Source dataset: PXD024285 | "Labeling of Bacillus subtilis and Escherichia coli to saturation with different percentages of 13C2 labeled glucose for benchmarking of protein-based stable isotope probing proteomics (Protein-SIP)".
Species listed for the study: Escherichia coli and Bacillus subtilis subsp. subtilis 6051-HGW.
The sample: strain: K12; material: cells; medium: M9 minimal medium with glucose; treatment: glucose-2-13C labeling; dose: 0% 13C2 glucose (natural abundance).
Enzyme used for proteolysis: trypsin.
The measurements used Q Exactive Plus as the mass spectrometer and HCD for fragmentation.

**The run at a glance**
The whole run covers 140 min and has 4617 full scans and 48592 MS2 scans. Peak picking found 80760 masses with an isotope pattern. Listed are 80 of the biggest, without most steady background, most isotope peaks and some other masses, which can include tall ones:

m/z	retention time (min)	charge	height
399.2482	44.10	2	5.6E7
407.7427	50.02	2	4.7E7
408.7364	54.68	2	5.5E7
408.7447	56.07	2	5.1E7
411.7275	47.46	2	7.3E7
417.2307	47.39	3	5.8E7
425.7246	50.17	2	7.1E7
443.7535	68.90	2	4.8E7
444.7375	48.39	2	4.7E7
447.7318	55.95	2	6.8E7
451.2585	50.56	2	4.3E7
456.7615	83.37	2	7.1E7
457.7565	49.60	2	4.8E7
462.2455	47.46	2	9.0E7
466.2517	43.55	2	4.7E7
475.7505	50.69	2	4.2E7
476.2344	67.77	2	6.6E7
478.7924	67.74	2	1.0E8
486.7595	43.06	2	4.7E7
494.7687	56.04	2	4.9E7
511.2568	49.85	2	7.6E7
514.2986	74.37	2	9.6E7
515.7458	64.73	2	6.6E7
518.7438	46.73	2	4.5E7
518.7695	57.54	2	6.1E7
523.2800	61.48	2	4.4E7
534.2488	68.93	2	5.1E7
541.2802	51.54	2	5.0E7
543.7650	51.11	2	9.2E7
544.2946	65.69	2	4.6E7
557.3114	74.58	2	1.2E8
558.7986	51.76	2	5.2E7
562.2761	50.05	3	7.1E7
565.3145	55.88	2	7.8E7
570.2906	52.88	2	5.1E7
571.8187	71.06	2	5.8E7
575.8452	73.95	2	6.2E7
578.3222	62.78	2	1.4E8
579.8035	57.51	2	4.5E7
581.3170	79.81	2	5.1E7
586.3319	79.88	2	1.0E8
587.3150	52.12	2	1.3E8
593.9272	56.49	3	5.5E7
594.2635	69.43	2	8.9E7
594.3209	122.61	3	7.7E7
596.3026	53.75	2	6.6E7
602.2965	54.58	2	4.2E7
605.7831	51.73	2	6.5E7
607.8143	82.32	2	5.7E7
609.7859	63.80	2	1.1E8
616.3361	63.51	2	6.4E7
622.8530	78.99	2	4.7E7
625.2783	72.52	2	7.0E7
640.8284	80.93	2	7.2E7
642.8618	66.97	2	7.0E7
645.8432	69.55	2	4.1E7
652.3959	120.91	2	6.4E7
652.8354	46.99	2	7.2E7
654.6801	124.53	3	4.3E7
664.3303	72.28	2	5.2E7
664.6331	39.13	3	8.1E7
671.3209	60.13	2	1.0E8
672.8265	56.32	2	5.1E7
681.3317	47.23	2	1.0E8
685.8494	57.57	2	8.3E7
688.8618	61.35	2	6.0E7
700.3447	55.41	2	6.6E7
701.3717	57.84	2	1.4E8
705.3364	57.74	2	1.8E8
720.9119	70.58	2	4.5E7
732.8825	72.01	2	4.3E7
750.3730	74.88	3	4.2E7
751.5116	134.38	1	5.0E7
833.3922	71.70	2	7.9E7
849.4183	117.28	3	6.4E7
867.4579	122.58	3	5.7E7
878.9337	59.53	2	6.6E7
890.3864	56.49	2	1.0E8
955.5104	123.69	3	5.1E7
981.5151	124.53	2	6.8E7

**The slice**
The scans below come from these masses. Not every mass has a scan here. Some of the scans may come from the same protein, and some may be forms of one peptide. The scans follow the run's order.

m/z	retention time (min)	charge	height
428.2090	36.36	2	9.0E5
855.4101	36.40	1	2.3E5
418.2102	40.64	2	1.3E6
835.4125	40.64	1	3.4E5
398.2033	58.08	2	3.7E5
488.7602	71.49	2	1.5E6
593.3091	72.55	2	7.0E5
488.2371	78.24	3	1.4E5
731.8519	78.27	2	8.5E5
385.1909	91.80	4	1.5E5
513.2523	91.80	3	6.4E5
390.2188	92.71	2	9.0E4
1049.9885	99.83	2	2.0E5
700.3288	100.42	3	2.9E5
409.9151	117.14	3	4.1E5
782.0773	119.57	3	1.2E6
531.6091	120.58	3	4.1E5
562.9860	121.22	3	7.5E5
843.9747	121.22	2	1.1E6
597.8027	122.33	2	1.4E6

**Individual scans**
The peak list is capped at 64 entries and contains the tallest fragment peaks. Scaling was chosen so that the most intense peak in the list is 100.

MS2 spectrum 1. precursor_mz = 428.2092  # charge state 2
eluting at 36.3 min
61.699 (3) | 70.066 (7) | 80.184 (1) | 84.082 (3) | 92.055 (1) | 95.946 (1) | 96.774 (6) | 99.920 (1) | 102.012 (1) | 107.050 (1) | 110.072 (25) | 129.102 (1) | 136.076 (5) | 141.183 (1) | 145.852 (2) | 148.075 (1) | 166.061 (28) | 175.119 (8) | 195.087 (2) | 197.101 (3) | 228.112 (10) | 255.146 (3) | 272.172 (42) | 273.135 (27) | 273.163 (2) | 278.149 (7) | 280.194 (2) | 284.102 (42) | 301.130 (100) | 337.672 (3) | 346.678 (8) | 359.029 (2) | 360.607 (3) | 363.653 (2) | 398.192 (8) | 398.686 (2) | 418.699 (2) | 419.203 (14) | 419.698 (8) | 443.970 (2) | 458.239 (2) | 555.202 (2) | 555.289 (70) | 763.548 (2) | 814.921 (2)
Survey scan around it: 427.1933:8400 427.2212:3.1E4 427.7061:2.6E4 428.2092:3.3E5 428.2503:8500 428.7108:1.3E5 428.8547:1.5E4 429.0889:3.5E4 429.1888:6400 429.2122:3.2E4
Explained peaks: 175.119: y1 +R; 272.172: y2 +P; 458.239: y4 +GE; 555.289: y5 +P; 278.149: y5(2+); 346.678: y6(2+) +H; 301.130: b2 +YH; 255.146: y2-NH3; 337.672: y6-H2O(2+); 273.135: a2; 419.203: p-H2O(2+); 419.698: p-NH3(2+); 70.066: Imm-P; 110.072: Imm-H; 136.076: Imm-Y
Candidates, best first: {"YHPGEPR": "99%"}
Protein: Catecholate siderophore receptor Fiu (fiu, P75780)

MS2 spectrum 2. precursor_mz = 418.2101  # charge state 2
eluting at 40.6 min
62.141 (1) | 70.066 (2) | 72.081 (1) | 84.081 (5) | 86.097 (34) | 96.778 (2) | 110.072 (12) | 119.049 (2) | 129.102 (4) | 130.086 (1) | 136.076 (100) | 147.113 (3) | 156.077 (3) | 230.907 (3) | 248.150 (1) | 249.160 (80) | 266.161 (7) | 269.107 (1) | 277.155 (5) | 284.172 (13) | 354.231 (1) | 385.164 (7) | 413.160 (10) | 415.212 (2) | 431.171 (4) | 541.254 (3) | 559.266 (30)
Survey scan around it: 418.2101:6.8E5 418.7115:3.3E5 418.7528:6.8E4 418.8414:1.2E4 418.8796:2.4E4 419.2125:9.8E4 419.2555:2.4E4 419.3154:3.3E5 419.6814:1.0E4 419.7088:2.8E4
Explained peaks: 147.113: y1 +K; 284.172: y2 +H; 415.212: y3 +M; 559.266: y5 +GS; 277.155: b2 +YI; 129.102: y1-H2O; 130.086: y1-NH3; 266.161: y2-H2O; 541.254: y5-H2O; 249.160: a2; 269.107: internal-MH; 413.160: internal-GSMH; 84.081: Imm-K-NH3; 86.097: Imm-L/I; 110.072: Imm-H; 136.076: Imm-Y
Candidates, best first: {"YIGSMHK": "99%"}
Protein: Catecholate siderophore receptor Fiu (fiu, P75780)

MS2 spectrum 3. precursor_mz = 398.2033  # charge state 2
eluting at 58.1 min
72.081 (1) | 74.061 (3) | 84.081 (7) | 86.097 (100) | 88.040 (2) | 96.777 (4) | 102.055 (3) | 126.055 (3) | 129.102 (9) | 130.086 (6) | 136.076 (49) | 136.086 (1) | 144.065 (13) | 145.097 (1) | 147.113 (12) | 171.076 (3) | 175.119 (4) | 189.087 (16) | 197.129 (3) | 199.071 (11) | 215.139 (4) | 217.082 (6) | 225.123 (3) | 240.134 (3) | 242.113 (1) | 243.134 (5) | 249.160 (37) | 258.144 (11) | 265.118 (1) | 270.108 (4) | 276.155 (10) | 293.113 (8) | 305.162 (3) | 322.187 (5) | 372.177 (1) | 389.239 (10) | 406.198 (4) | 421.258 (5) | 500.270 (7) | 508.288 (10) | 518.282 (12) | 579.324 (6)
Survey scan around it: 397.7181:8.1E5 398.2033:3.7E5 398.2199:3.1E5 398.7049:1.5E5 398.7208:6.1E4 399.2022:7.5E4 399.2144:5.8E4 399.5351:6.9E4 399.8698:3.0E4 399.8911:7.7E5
Explained peaks: 175.119: y1 +R; 322.187: y2 +F; 421.258: y3 +V; 508.288: y4 +S; 579.324: y5 +A; 217.082: b2 +DT; 305.162: y2-NH3; 199.071: b2-H2O; 270.108: b3-H2O; 88.040: a1; 189.087: a2; 72.081: Imm-V; 74.061: Imm-T
Candidates, best first: {"DTASVFR": "99%"}
Protein: LPS-assembly lipoprotein LptE (lptE, P0ADC1)

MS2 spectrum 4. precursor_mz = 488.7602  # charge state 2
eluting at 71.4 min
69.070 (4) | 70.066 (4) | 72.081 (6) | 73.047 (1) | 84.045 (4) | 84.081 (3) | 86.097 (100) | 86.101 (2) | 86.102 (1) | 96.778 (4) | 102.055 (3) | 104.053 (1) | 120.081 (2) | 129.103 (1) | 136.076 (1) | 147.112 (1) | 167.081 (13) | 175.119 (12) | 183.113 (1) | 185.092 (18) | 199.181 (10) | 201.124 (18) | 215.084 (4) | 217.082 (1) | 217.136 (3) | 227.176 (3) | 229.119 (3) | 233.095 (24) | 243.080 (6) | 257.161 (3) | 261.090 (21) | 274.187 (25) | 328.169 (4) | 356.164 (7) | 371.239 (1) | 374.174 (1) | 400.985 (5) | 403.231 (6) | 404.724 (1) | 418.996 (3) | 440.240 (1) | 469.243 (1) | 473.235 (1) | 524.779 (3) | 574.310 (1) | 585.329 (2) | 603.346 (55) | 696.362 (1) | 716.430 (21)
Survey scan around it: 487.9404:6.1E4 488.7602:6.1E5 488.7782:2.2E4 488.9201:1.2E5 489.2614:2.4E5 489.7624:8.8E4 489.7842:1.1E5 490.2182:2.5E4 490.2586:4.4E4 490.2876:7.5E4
Explained peaks: 175.119: y1 +R; 274.187: y2 +V; 403.231: y3 +E; 603.346: y5 +IS; 716.430: y6 +I; 261.090: b2 +EM; 374.174: b3 +I; 257.161: y2-NH3; 473.235: y4-NH3; 585.329: y5-H2O; 243.080: b2-H2O; 356.164: b3-H2O; 469.243: b4-H2O; 102.055: a1; 233.095: a2; 183.113: internal-IS-H2O; 199.181: internal-II-CO; 201.124: internal-IS; 217.082: internal-SE; 227.176: internal-II; 229.119: internal-EV; 72.081: Imm-V; 84.045: Imm-E-H2O; 86.097: Imm-L/I; 104.053: Imm-M
Candidates, best first: {"EMIISEVR": "99%"}
Protein: Chaperone SurA (surA, P0ABZ8)

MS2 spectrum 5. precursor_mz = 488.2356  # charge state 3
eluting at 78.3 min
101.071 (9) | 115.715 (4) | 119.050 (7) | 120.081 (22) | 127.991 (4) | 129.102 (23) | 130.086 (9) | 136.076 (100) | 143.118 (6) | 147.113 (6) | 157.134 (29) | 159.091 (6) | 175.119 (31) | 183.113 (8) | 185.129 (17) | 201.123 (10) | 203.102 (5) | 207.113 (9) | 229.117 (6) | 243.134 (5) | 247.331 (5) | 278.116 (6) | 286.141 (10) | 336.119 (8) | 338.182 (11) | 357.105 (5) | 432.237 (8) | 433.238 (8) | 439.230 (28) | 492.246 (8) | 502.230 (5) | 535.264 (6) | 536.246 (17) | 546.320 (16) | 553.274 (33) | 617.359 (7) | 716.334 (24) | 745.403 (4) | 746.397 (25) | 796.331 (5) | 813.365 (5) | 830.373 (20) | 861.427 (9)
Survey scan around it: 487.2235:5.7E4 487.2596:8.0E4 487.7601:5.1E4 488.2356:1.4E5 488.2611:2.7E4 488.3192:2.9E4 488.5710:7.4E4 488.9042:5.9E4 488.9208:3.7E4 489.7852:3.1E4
Explained peaks: 175.119: y1 +R; 338.182: y2 +Y; 439.230: y3 +T; 553.274: y4 +N; 716.334: y5 +Y; 830.373: y6 +N; 185.129: b2 +LA; 535.264: y4-H2O; 536.246: y4-NH3; 502.230: b5-H2O; 157.134: a2; 286.141: internal-DGL; 336.119: internal-YDG; 136.076: Imm-Y
Candidates, best first: {"LAYDGLNYNTYR": "99%"}
Protein: Chaperone SurA (surA, P0ABZ8)

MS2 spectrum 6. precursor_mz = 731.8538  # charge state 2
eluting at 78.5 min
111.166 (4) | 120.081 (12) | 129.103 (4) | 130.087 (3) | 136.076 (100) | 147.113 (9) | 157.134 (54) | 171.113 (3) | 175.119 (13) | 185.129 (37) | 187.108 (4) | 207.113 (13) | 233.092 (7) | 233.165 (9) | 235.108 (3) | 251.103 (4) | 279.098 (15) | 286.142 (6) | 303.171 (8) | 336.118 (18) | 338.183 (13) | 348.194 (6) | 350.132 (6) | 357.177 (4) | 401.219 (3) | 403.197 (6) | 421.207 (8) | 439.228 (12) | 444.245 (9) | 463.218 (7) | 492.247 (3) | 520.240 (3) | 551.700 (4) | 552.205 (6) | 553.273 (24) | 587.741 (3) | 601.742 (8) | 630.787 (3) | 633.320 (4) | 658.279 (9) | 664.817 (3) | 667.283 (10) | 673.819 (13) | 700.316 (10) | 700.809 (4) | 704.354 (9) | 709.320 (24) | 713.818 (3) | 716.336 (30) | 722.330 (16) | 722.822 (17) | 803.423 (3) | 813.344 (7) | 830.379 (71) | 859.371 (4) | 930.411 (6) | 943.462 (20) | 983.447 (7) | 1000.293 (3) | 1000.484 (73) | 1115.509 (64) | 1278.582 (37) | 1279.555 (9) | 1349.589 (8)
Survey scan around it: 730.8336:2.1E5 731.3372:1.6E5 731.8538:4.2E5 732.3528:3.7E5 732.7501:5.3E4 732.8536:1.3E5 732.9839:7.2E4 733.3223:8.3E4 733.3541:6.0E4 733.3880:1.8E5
The same neutral mass as scan 5, at another charge and at about the same time. Shared peaks include scan 5's b2, y1, y2, y3, y4, y5 and y6.
Explained peaks: 175.119: y1 +R; 338.183: y2 +Y; 439.228: y3 +T; 553.273: y4 +N; 716.336: y5 +Y; 830.379: y6 +N; 943.462: y7 +L; 1000.484: y8 +G; 1115.509: y9 +D; 1278.582: y10 +Y; 185.129: b2 +LA; 348.194: b3 +Y; 463.218: b4 +D; 520.240: b5 +G; 633.320: b6 +L; 813.344: y6-NH3; 630.787: y10-H2O(2+); 157.134: a2; 492.247: a5; 171.113: internal-GL; 207.113: internal-AY-CO; 235.108: internal-AY; 251.103: internal-YD-CO; 279.098: internal-YD; 286.142: internal-DGL; 336.118: internal-YDG; 350.132: internal-AYD; 136.076: Imm-Y
Candidates, best first: {"LAYDGLNYNTYR": "99%"}
Protein: Chaperone SurA (surA, P0ABZ8)

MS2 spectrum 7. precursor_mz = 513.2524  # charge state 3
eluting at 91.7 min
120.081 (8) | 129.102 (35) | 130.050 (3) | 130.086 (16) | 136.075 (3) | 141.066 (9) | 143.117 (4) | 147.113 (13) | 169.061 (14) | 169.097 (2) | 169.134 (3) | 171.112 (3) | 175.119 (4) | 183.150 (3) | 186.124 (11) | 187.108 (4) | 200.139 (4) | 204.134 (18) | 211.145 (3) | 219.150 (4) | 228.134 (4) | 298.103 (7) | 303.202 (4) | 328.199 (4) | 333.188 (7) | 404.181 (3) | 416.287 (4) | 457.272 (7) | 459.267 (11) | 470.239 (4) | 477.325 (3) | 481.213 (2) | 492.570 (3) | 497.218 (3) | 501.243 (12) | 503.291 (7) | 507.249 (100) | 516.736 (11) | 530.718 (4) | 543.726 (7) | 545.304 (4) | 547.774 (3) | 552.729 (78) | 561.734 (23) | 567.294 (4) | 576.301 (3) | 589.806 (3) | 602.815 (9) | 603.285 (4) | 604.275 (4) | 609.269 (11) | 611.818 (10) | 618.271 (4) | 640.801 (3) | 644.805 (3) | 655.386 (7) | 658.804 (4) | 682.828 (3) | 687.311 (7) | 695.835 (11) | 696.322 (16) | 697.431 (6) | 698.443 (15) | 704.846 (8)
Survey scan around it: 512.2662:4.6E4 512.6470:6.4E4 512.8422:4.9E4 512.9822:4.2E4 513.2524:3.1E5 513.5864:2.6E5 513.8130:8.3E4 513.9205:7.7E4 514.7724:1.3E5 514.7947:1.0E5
Explained peaks: 147.113: y1 +K; 204.134: y2 +G; 303.202: y3 +V; 589.806: y10(2+); 704.846: y12(2+) +ET; 470.239: y12(3+); 618.271: b10(2+); 696.322: b12(2+) +VG; 129.102: y1-H2O; 130.086: y1-NH3; 186.124: y2-H2O; 187.108: y2-NH3; 609.269: b10-H2O(2+); 658.804: b11-H2O(2+); 687.311: b12-H2O(2+); 507.249: p-H2O(3+)
Candidates, best first: {"EETIM(ox)EETKQVGK": "90%"}
Protein: Uncharacterized membrane protein YrzE (yrzE, O32051, Bacillus subtilis)

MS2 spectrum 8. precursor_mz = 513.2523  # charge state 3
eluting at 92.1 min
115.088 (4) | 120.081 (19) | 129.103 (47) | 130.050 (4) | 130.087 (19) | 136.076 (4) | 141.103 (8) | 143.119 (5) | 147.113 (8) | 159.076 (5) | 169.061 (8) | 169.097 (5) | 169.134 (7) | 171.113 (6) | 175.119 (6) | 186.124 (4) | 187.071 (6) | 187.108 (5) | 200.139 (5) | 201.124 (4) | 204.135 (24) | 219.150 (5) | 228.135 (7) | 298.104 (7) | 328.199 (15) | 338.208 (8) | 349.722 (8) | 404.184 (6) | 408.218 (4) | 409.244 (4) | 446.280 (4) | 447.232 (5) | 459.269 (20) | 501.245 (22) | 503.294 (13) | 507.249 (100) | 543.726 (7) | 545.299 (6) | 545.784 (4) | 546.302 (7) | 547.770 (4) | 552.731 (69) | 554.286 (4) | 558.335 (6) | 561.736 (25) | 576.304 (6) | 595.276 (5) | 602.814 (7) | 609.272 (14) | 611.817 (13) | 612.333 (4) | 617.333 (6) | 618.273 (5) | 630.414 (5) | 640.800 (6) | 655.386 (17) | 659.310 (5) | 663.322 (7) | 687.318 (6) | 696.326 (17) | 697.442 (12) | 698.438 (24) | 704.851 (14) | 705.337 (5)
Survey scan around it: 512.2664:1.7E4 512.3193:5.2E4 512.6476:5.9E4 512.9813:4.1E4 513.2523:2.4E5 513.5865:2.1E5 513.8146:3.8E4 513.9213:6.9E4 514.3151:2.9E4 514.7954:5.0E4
The same precursor as scan 7 and at about the same time. Shared peaks include scan 7's b10(2+), b12(2+), y1, y2 and y12(2+).
Explained peaks: 147.113: y1 +K; 204.135: y2 +G; 704.851: y12(2+); 618.273: b10(2+); 696.326: b12(2+) +VG; 129.103: y1-H2O; 130.087: y1-NH3; 186.124: y2-H2O; 187.108: y2-NH3; 609.272: b10-H2O(2+); 687.318: b12-H2O(2+); 507.249: p-H2O(3+)
Candidates, best first: {"EETIM(ox)EETKQVGK": "85%"}
Protein: Uncharacterized membrane protein YrzE (yrzE, O32051, Bacillus subtilis)

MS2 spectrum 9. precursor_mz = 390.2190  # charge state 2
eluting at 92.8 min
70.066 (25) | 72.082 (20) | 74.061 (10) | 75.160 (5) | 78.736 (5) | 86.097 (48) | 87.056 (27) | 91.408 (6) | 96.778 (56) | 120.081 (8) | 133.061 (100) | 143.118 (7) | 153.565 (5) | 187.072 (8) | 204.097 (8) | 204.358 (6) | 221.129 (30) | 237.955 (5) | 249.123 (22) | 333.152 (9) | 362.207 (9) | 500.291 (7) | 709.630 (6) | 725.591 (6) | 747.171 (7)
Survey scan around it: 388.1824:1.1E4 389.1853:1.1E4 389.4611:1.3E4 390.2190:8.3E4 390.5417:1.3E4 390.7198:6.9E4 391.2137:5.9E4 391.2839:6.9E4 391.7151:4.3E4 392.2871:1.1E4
Explained peaks: 133.061: y1 +N; 204.097: y2 +A; 249.123: b2 +TF; 362.207: b3 +L; 187.072: y2-NH3; 74.061: a1; 221.129: a2; 86.097: Imm-L/I; 87.056: Imm-N; 120.081: Imm-F
Candidates, best first: {"TFLLTAN": "95%"}
Protein: Catecholate siderophore receptor Fiu (fiu, P75780)

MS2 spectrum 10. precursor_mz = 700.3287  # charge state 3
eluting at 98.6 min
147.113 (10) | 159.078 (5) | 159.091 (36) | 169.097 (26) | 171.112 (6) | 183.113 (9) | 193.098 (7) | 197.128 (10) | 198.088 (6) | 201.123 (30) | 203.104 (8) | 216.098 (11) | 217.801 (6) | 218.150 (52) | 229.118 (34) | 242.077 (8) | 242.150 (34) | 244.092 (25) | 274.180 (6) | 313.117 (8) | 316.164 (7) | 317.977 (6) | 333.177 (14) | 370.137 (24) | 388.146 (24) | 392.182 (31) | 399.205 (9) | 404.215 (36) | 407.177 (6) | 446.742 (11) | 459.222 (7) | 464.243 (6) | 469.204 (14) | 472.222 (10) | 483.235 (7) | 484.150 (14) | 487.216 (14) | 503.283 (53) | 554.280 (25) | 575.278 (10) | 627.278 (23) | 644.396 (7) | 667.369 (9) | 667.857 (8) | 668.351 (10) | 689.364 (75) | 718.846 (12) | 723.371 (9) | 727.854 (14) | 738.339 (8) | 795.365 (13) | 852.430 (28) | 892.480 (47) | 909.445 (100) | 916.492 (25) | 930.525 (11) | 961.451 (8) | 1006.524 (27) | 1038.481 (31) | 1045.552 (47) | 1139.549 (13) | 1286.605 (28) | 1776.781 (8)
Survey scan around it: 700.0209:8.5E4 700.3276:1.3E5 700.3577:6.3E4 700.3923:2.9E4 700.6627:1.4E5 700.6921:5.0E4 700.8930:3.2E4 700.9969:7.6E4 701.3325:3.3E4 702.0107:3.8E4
Explained peaks: 147.113: y1 +K; 218.150: y2 +A; 333.177: y3 +D; 404.215: y4 +A; 503.283: y5 +V; 689.364: y6 +W; 852.430: y7 +Y; 909.445: y8 +G; 1038.481: y9 +E; 1139.549: y10 +T; 1286.605: y11 +F; 727.854: y13(2+) +PA; 388.146: b5; 487.216: b6 +V; 201.123: y2-NH3; 718.846: y13-H2O(2+); 242.077: b3-H2O; 370.137: b5-H2O; 469.204: b6-H2O; 627.278: b8-H2O; 795.365: b10-H2O; 459.222: a6; 159.078: internal-GT; 169.097: internal-PA; 171.112: internal-AV; 244.092: internal-DGA; 316.164: internal-PAF; 472.222: internal-WVAD; 159.091: Imm-W
Candidates, best first: {"GSDGAVGTPAFTEGYWVADAK": "99%"}
Protein: Catecholate siderophore receptor Fiu (fiu, P75780)

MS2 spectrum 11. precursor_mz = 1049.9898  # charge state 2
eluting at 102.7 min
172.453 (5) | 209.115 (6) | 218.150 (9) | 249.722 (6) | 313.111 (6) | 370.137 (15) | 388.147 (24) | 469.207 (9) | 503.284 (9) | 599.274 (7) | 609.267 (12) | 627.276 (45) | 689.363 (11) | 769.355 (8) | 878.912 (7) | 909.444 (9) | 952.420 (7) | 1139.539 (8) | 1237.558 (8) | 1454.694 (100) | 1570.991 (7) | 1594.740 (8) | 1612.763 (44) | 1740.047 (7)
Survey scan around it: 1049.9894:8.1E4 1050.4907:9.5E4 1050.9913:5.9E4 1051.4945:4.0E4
Same neutral mass as scan 10, at another charge, but 4 min later. Recurring here: scan 10's b5, y2, y5, y6, y8 and y10.
Explained peaks: 218.150: y2 +AK; 503.284: y5 +VAD; 689.363: y6 +W; 909.444: y8 +GY; 1139.539: y10 +TE; 1454.694: y13 +PAF; 1612.763: y15 +GT; 388.147: b5; 370.137: b5-H2O; 469.207: b6-H2O; 627.276: b8-H2O
Candidates, best first: {"GSDGAVGTPAFTEGYWVADAK": "90%"}
Protein: Catecholate siderophore receptor Fiu (fiu, P75780)

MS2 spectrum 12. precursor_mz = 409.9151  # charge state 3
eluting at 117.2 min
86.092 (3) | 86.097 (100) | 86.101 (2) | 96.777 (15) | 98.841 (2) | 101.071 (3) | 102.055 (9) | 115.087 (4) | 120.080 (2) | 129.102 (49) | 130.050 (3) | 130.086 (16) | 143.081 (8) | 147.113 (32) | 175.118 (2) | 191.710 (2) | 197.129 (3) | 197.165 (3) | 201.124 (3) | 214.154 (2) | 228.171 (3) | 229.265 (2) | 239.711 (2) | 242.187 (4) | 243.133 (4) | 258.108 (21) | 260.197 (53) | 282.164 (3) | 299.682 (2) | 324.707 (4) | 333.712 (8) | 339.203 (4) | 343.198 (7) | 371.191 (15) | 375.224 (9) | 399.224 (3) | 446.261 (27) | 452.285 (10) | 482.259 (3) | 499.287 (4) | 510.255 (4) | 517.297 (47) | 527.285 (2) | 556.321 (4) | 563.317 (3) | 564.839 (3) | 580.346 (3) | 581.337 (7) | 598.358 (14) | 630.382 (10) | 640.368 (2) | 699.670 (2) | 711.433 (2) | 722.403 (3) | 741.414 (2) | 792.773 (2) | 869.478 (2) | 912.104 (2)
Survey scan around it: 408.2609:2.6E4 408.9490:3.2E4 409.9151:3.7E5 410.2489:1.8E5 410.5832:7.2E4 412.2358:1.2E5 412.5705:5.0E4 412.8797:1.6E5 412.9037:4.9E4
Explained peaks: 147.113: y1 +K; 260.197: y2 +I; 375.224: y3 +D; 446.261: y4 +A; 517.297: y5 +A; 630.382: y6 +I; 564.839: y10(2+); 228.171: b2 +VK; 598.358: b5 +LEQ; 299.682: b5(2+); 711.433: b6 +I; 129.102: y1-H2O; 130.086: y1-NH3; 242.187: y2-H2O; 499.287: y5-H2O; 741.414: y7-NH3; 869.478: y8-H2O; 556.321: y10-NH3(2+); 452.285: b4-H2O; 580.346: b5-H2O; 581.337: b5-NH3; 115.087: internal-AA-CO; 143.081: internal-AA; 243.133: internal-LE; 258.108: internal-EQ; 371.191: internal-LEQ; 86.097: Imm-L/I; 101.071: Imm-Q; 102.055: Imm-E
Candidates, best first: {"VKLEQIAADIK": "99%"}
Protein: Chaperone SurA (surA, P0ABZ8)

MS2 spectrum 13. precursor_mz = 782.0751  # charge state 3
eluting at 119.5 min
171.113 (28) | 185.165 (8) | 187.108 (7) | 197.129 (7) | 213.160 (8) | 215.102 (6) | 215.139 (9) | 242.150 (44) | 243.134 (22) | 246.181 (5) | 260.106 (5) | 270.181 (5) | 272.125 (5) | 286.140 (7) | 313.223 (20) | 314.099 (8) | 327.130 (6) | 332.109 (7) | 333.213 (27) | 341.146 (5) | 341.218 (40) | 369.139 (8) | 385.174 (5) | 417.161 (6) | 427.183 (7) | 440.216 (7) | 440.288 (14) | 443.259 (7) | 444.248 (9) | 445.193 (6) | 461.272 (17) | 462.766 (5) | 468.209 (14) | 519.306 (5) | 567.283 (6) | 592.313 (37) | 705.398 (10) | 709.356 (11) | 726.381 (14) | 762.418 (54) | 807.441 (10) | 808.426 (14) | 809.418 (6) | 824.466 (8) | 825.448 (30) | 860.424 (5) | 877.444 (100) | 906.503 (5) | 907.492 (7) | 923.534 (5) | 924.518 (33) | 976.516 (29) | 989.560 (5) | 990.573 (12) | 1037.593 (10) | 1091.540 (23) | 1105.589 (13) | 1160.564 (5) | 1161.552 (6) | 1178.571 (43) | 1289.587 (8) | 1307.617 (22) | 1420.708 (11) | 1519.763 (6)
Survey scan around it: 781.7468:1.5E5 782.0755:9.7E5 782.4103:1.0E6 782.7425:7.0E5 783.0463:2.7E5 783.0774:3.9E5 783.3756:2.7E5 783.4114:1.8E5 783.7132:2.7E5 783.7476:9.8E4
Explained peaks: 246.181: y2 +VK; 333.213: y3 +S; 461.272: y4 +Q; 592.313: y5 +M; 705.398: y6 +L; 762.418: y7 +G; 877.444: y8 +D; 976.516: y9 +V; 1091.540: y10 +D; 1178.571: y11 +S; 1307.617: y12 +E; 1420.708: y13 +L; 1519.763: y14 +V; 171.113: b2 +VA; 242.150: b3 +A; 341.218: b4 +V; 440.288: b5 +V; 726.381: b8 +NN(deam)G; 825.448: b9 +V; 924.518: b10 +V; 1037.593: b11 +L; 443.259: y4-H2O; 444.248: y4-NH3; 860.424: y8-NH3; 1160.564: y11-H2O; 1161.552: y11-NH3; 709.356: b8-NH3; 807.441: b9-H2O; 808.426: b9-NH3; 906.503: b10-H2O; 907.492: b10-NH3; 313.223: a4; 185.165: internal-VL-CO; 187.108: internal-SV; 213.160: internal-VL; 215.102: internal-DV; 215.139: internal-LE-CO; 243.134: internal-LE; 260.106: internal-MQ; 270.181: internal-AVV; 272.125: internal-N(deam)GV; 286.140: internal-DGL; 314.099: internal-ESD-H2O; 332.109: internal-ESD; 417.161: internal-SDVD; 445.193: internal-LESD
Candidates, best first: {"VAAVVNN(deam)GVVLESDVDGLMQSVK": "70%", "VAAVVN(deam)NGVVLESDVDGLMQSVK": "25%"}
Protein: Chaperone SurA (surA, P0ABZ8)

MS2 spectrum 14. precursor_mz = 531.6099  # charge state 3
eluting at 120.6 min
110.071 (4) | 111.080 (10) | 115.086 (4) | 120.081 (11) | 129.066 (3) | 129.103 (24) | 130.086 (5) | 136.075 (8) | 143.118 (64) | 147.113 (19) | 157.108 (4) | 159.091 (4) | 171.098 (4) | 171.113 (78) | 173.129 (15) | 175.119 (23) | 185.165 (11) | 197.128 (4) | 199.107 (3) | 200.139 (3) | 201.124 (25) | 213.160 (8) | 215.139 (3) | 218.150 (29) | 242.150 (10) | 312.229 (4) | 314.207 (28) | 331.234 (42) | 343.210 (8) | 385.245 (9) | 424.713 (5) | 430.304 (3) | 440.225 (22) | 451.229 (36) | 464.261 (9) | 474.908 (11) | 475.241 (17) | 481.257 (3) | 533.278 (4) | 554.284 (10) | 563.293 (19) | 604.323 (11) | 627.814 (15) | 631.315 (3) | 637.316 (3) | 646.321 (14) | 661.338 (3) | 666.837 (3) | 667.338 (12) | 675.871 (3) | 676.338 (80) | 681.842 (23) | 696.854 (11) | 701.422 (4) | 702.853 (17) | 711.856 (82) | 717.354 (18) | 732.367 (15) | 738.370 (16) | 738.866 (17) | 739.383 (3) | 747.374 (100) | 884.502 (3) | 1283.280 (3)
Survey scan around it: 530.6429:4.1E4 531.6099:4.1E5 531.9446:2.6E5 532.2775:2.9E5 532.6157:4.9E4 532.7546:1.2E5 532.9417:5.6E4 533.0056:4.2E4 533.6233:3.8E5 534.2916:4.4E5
Explained peaks: no assignments
Candidates, best first: no reliable match

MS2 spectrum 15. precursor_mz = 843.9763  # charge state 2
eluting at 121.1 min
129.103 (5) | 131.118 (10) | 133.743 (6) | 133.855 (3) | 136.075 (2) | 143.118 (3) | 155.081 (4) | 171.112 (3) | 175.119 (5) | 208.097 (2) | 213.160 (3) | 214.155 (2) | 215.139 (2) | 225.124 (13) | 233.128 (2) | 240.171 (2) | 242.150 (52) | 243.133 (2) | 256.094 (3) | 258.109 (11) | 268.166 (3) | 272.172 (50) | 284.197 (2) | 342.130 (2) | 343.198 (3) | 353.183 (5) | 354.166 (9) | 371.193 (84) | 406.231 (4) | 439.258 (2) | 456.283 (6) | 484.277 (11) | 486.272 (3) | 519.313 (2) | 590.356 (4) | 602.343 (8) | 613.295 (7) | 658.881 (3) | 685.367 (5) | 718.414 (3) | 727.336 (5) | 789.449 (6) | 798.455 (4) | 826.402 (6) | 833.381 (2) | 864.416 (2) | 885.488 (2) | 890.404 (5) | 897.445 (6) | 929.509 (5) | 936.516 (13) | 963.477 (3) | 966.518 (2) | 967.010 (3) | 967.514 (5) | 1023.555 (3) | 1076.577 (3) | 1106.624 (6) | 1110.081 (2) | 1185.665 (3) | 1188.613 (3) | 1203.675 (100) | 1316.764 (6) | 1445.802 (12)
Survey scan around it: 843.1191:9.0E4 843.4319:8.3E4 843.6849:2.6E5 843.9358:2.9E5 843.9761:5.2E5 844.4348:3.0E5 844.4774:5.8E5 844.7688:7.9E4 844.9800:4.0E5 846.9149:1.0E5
Explained peaks: 406.231: y4; 519.313: y5 +L; 590.356: y6 +A; 718.414: y7 +Q; 789.449: y8 +A; 936.516: y9 +F; 1106.624: y11 +GI; 1203.675: y12 +P; 602.343: y12(2+); 1316.764: y13 +L; 658.881: y13(2+); 1445.802: y14 +E; 242.150: b2 +IQ; 371.193: b3 +E; 484.277: b4 +L; 129.103: y1-H2O; 1185.665: y12-H2O; 225.124: b2-NH3; 353.183: b3-H2O; 354.166: b3-NH3; 214.155: a2; 343.198: a3; 456.283: a4; 143.118: internal-GI-CO; 155.081: internal-PG; 171.112: internal-GI; 215.139: internal-EL-CO; 243.133: internal-EL; 258.109: internal-QE; 268.166: internal-LPG; 486.272: internal-PGIFA
Candidates, best first: {"IQELPGIFAQALSTAK": "99%"}
Protein: Chaperone SurA (surA, P0ABZ8)
Likely also present: TADGKDYLVVATTRPETLLGDTGVAVNPEDPR (4+, m/z 843.43): 175.119: y1; 272.172: y2; 613.295: y5; 727.336: y6; 826.402: y7; 864.416: b8; 897.445: y8; 963.477: b9

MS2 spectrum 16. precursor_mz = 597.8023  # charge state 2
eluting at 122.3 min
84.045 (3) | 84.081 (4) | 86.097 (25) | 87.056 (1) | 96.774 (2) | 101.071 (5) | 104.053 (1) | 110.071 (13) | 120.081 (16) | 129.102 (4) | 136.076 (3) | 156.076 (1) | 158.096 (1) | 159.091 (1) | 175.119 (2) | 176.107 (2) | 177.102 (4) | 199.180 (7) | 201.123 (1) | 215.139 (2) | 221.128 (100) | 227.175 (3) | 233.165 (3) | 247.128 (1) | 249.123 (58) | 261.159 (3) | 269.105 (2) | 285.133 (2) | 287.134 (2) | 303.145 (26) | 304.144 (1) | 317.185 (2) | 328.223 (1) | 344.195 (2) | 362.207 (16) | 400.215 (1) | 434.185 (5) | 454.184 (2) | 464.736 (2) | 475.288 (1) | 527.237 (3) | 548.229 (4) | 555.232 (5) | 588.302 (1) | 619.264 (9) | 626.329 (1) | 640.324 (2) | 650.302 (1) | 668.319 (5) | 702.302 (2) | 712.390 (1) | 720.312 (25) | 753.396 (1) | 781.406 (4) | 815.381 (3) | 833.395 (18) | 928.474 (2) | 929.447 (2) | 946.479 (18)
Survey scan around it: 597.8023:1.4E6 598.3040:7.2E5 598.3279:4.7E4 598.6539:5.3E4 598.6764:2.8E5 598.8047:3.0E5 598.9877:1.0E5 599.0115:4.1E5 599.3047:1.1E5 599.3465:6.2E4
Against scan 9, the neutral mass is about 415.17 Da heavier. Recurring here: scan 9's b2 and b3. Shifted by that mass: scan 9's y1 to 548.229 (y4 here), y2 to 619.264 (y5 here).
Explained peaks: 303.145: y2 +HF; 434.185: y3 +M; 548.229: y4 +N; 619.264: y5 +A; 720.312: y6 +T; 833.395: y7 +L; 946.479: y8 +L; 249.123: b2 +TF; 362.207: b3 +L; 475.288: b4 +L; 285.133: y2-H2O; 702.302: y6-H2O; 815.381: y7-H2O; 928.474: y8-H2O; 929.447: y8-NH3; 464.736: y8-H2O(2+); 344.195: b3-H2O; 221.128: a2; 199.180: internal-LL-CO; 215.139: internal-LT; 227.175: internal-LL; 233.165: internal-FL-CO; 261.159: internal-FL; 269.105: internal-MH; 287.134: internal-TAN; 328.223: internal-LLT; 400.215: internal-LTAN; 454.184: internal-ANMH; 86.097: Imm-L/I; 87.056: Imm-N; 104.053: Imm-M; 110.071: Imm-H; 120.081: Imm-F
Candidates, best first: {"TFLLTANMHF": "99%"}
Protein: Catecholate siderophore receptor Fiu (fiu, P75780)

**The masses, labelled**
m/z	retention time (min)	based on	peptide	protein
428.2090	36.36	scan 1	YHPGEPR	fiu
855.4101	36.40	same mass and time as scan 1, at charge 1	YHPGEPR	fiu
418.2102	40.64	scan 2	YIGSMHK	fiu
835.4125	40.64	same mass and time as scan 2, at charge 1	YIGSMHK	fiu
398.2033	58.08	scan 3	DTASVFR	lptE
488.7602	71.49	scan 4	EMIISEVR	surA
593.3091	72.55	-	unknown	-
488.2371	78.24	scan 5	LAYDGLNYNTYR	surA
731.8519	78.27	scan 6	LAYDGLNYNTYR	surA
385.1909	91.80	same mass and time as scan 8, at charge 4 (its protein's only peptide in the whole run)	EETIM(ox)EETKQVGK	yrzE (rests on one peptide)
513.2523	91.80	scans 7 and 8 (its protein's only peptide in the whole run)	EETIM(ox)EETKQVGK	yrzE (rests on one peptide)
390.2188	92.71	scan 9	TFLLTAN	fiu
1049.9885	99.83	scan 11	GSDGAVGTPAFTEGYWVADAK	fiu
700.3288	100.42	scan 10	GSDGAVGTPAFTEGYWVADAK	fiu
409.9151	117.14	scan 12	VKLEQIAADIK	surA
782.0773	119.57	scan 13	VAAVVNN(deam)GVVLESDVDGLMQSVK (site uncertain)	surA
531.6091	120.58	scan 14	unknown	-
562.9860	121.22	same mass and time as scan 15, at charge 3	IQELPGIFAQALSTAK	surA
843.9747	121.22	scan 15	IQELPGIFAQALSTAK	surA
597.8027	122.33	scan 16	TFLLTANMHF	fiu

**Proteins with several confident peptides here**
- Scans 1, 2, 9, 10, 11 and 16: 5 peptides of Catecholate siderophore receptor Fiu (fiu, P75780). These scans cover residues 683-710 and 744-760 of its 760 residues.
- Scans 4, 5, 6, 12, 13 and 15: 5 peptides of Chaperone SurA (surA, P0ABZ8). These scans cover residues 28-50, 118-129, 135-142, 236-251 and 305-315 of its 428 residues.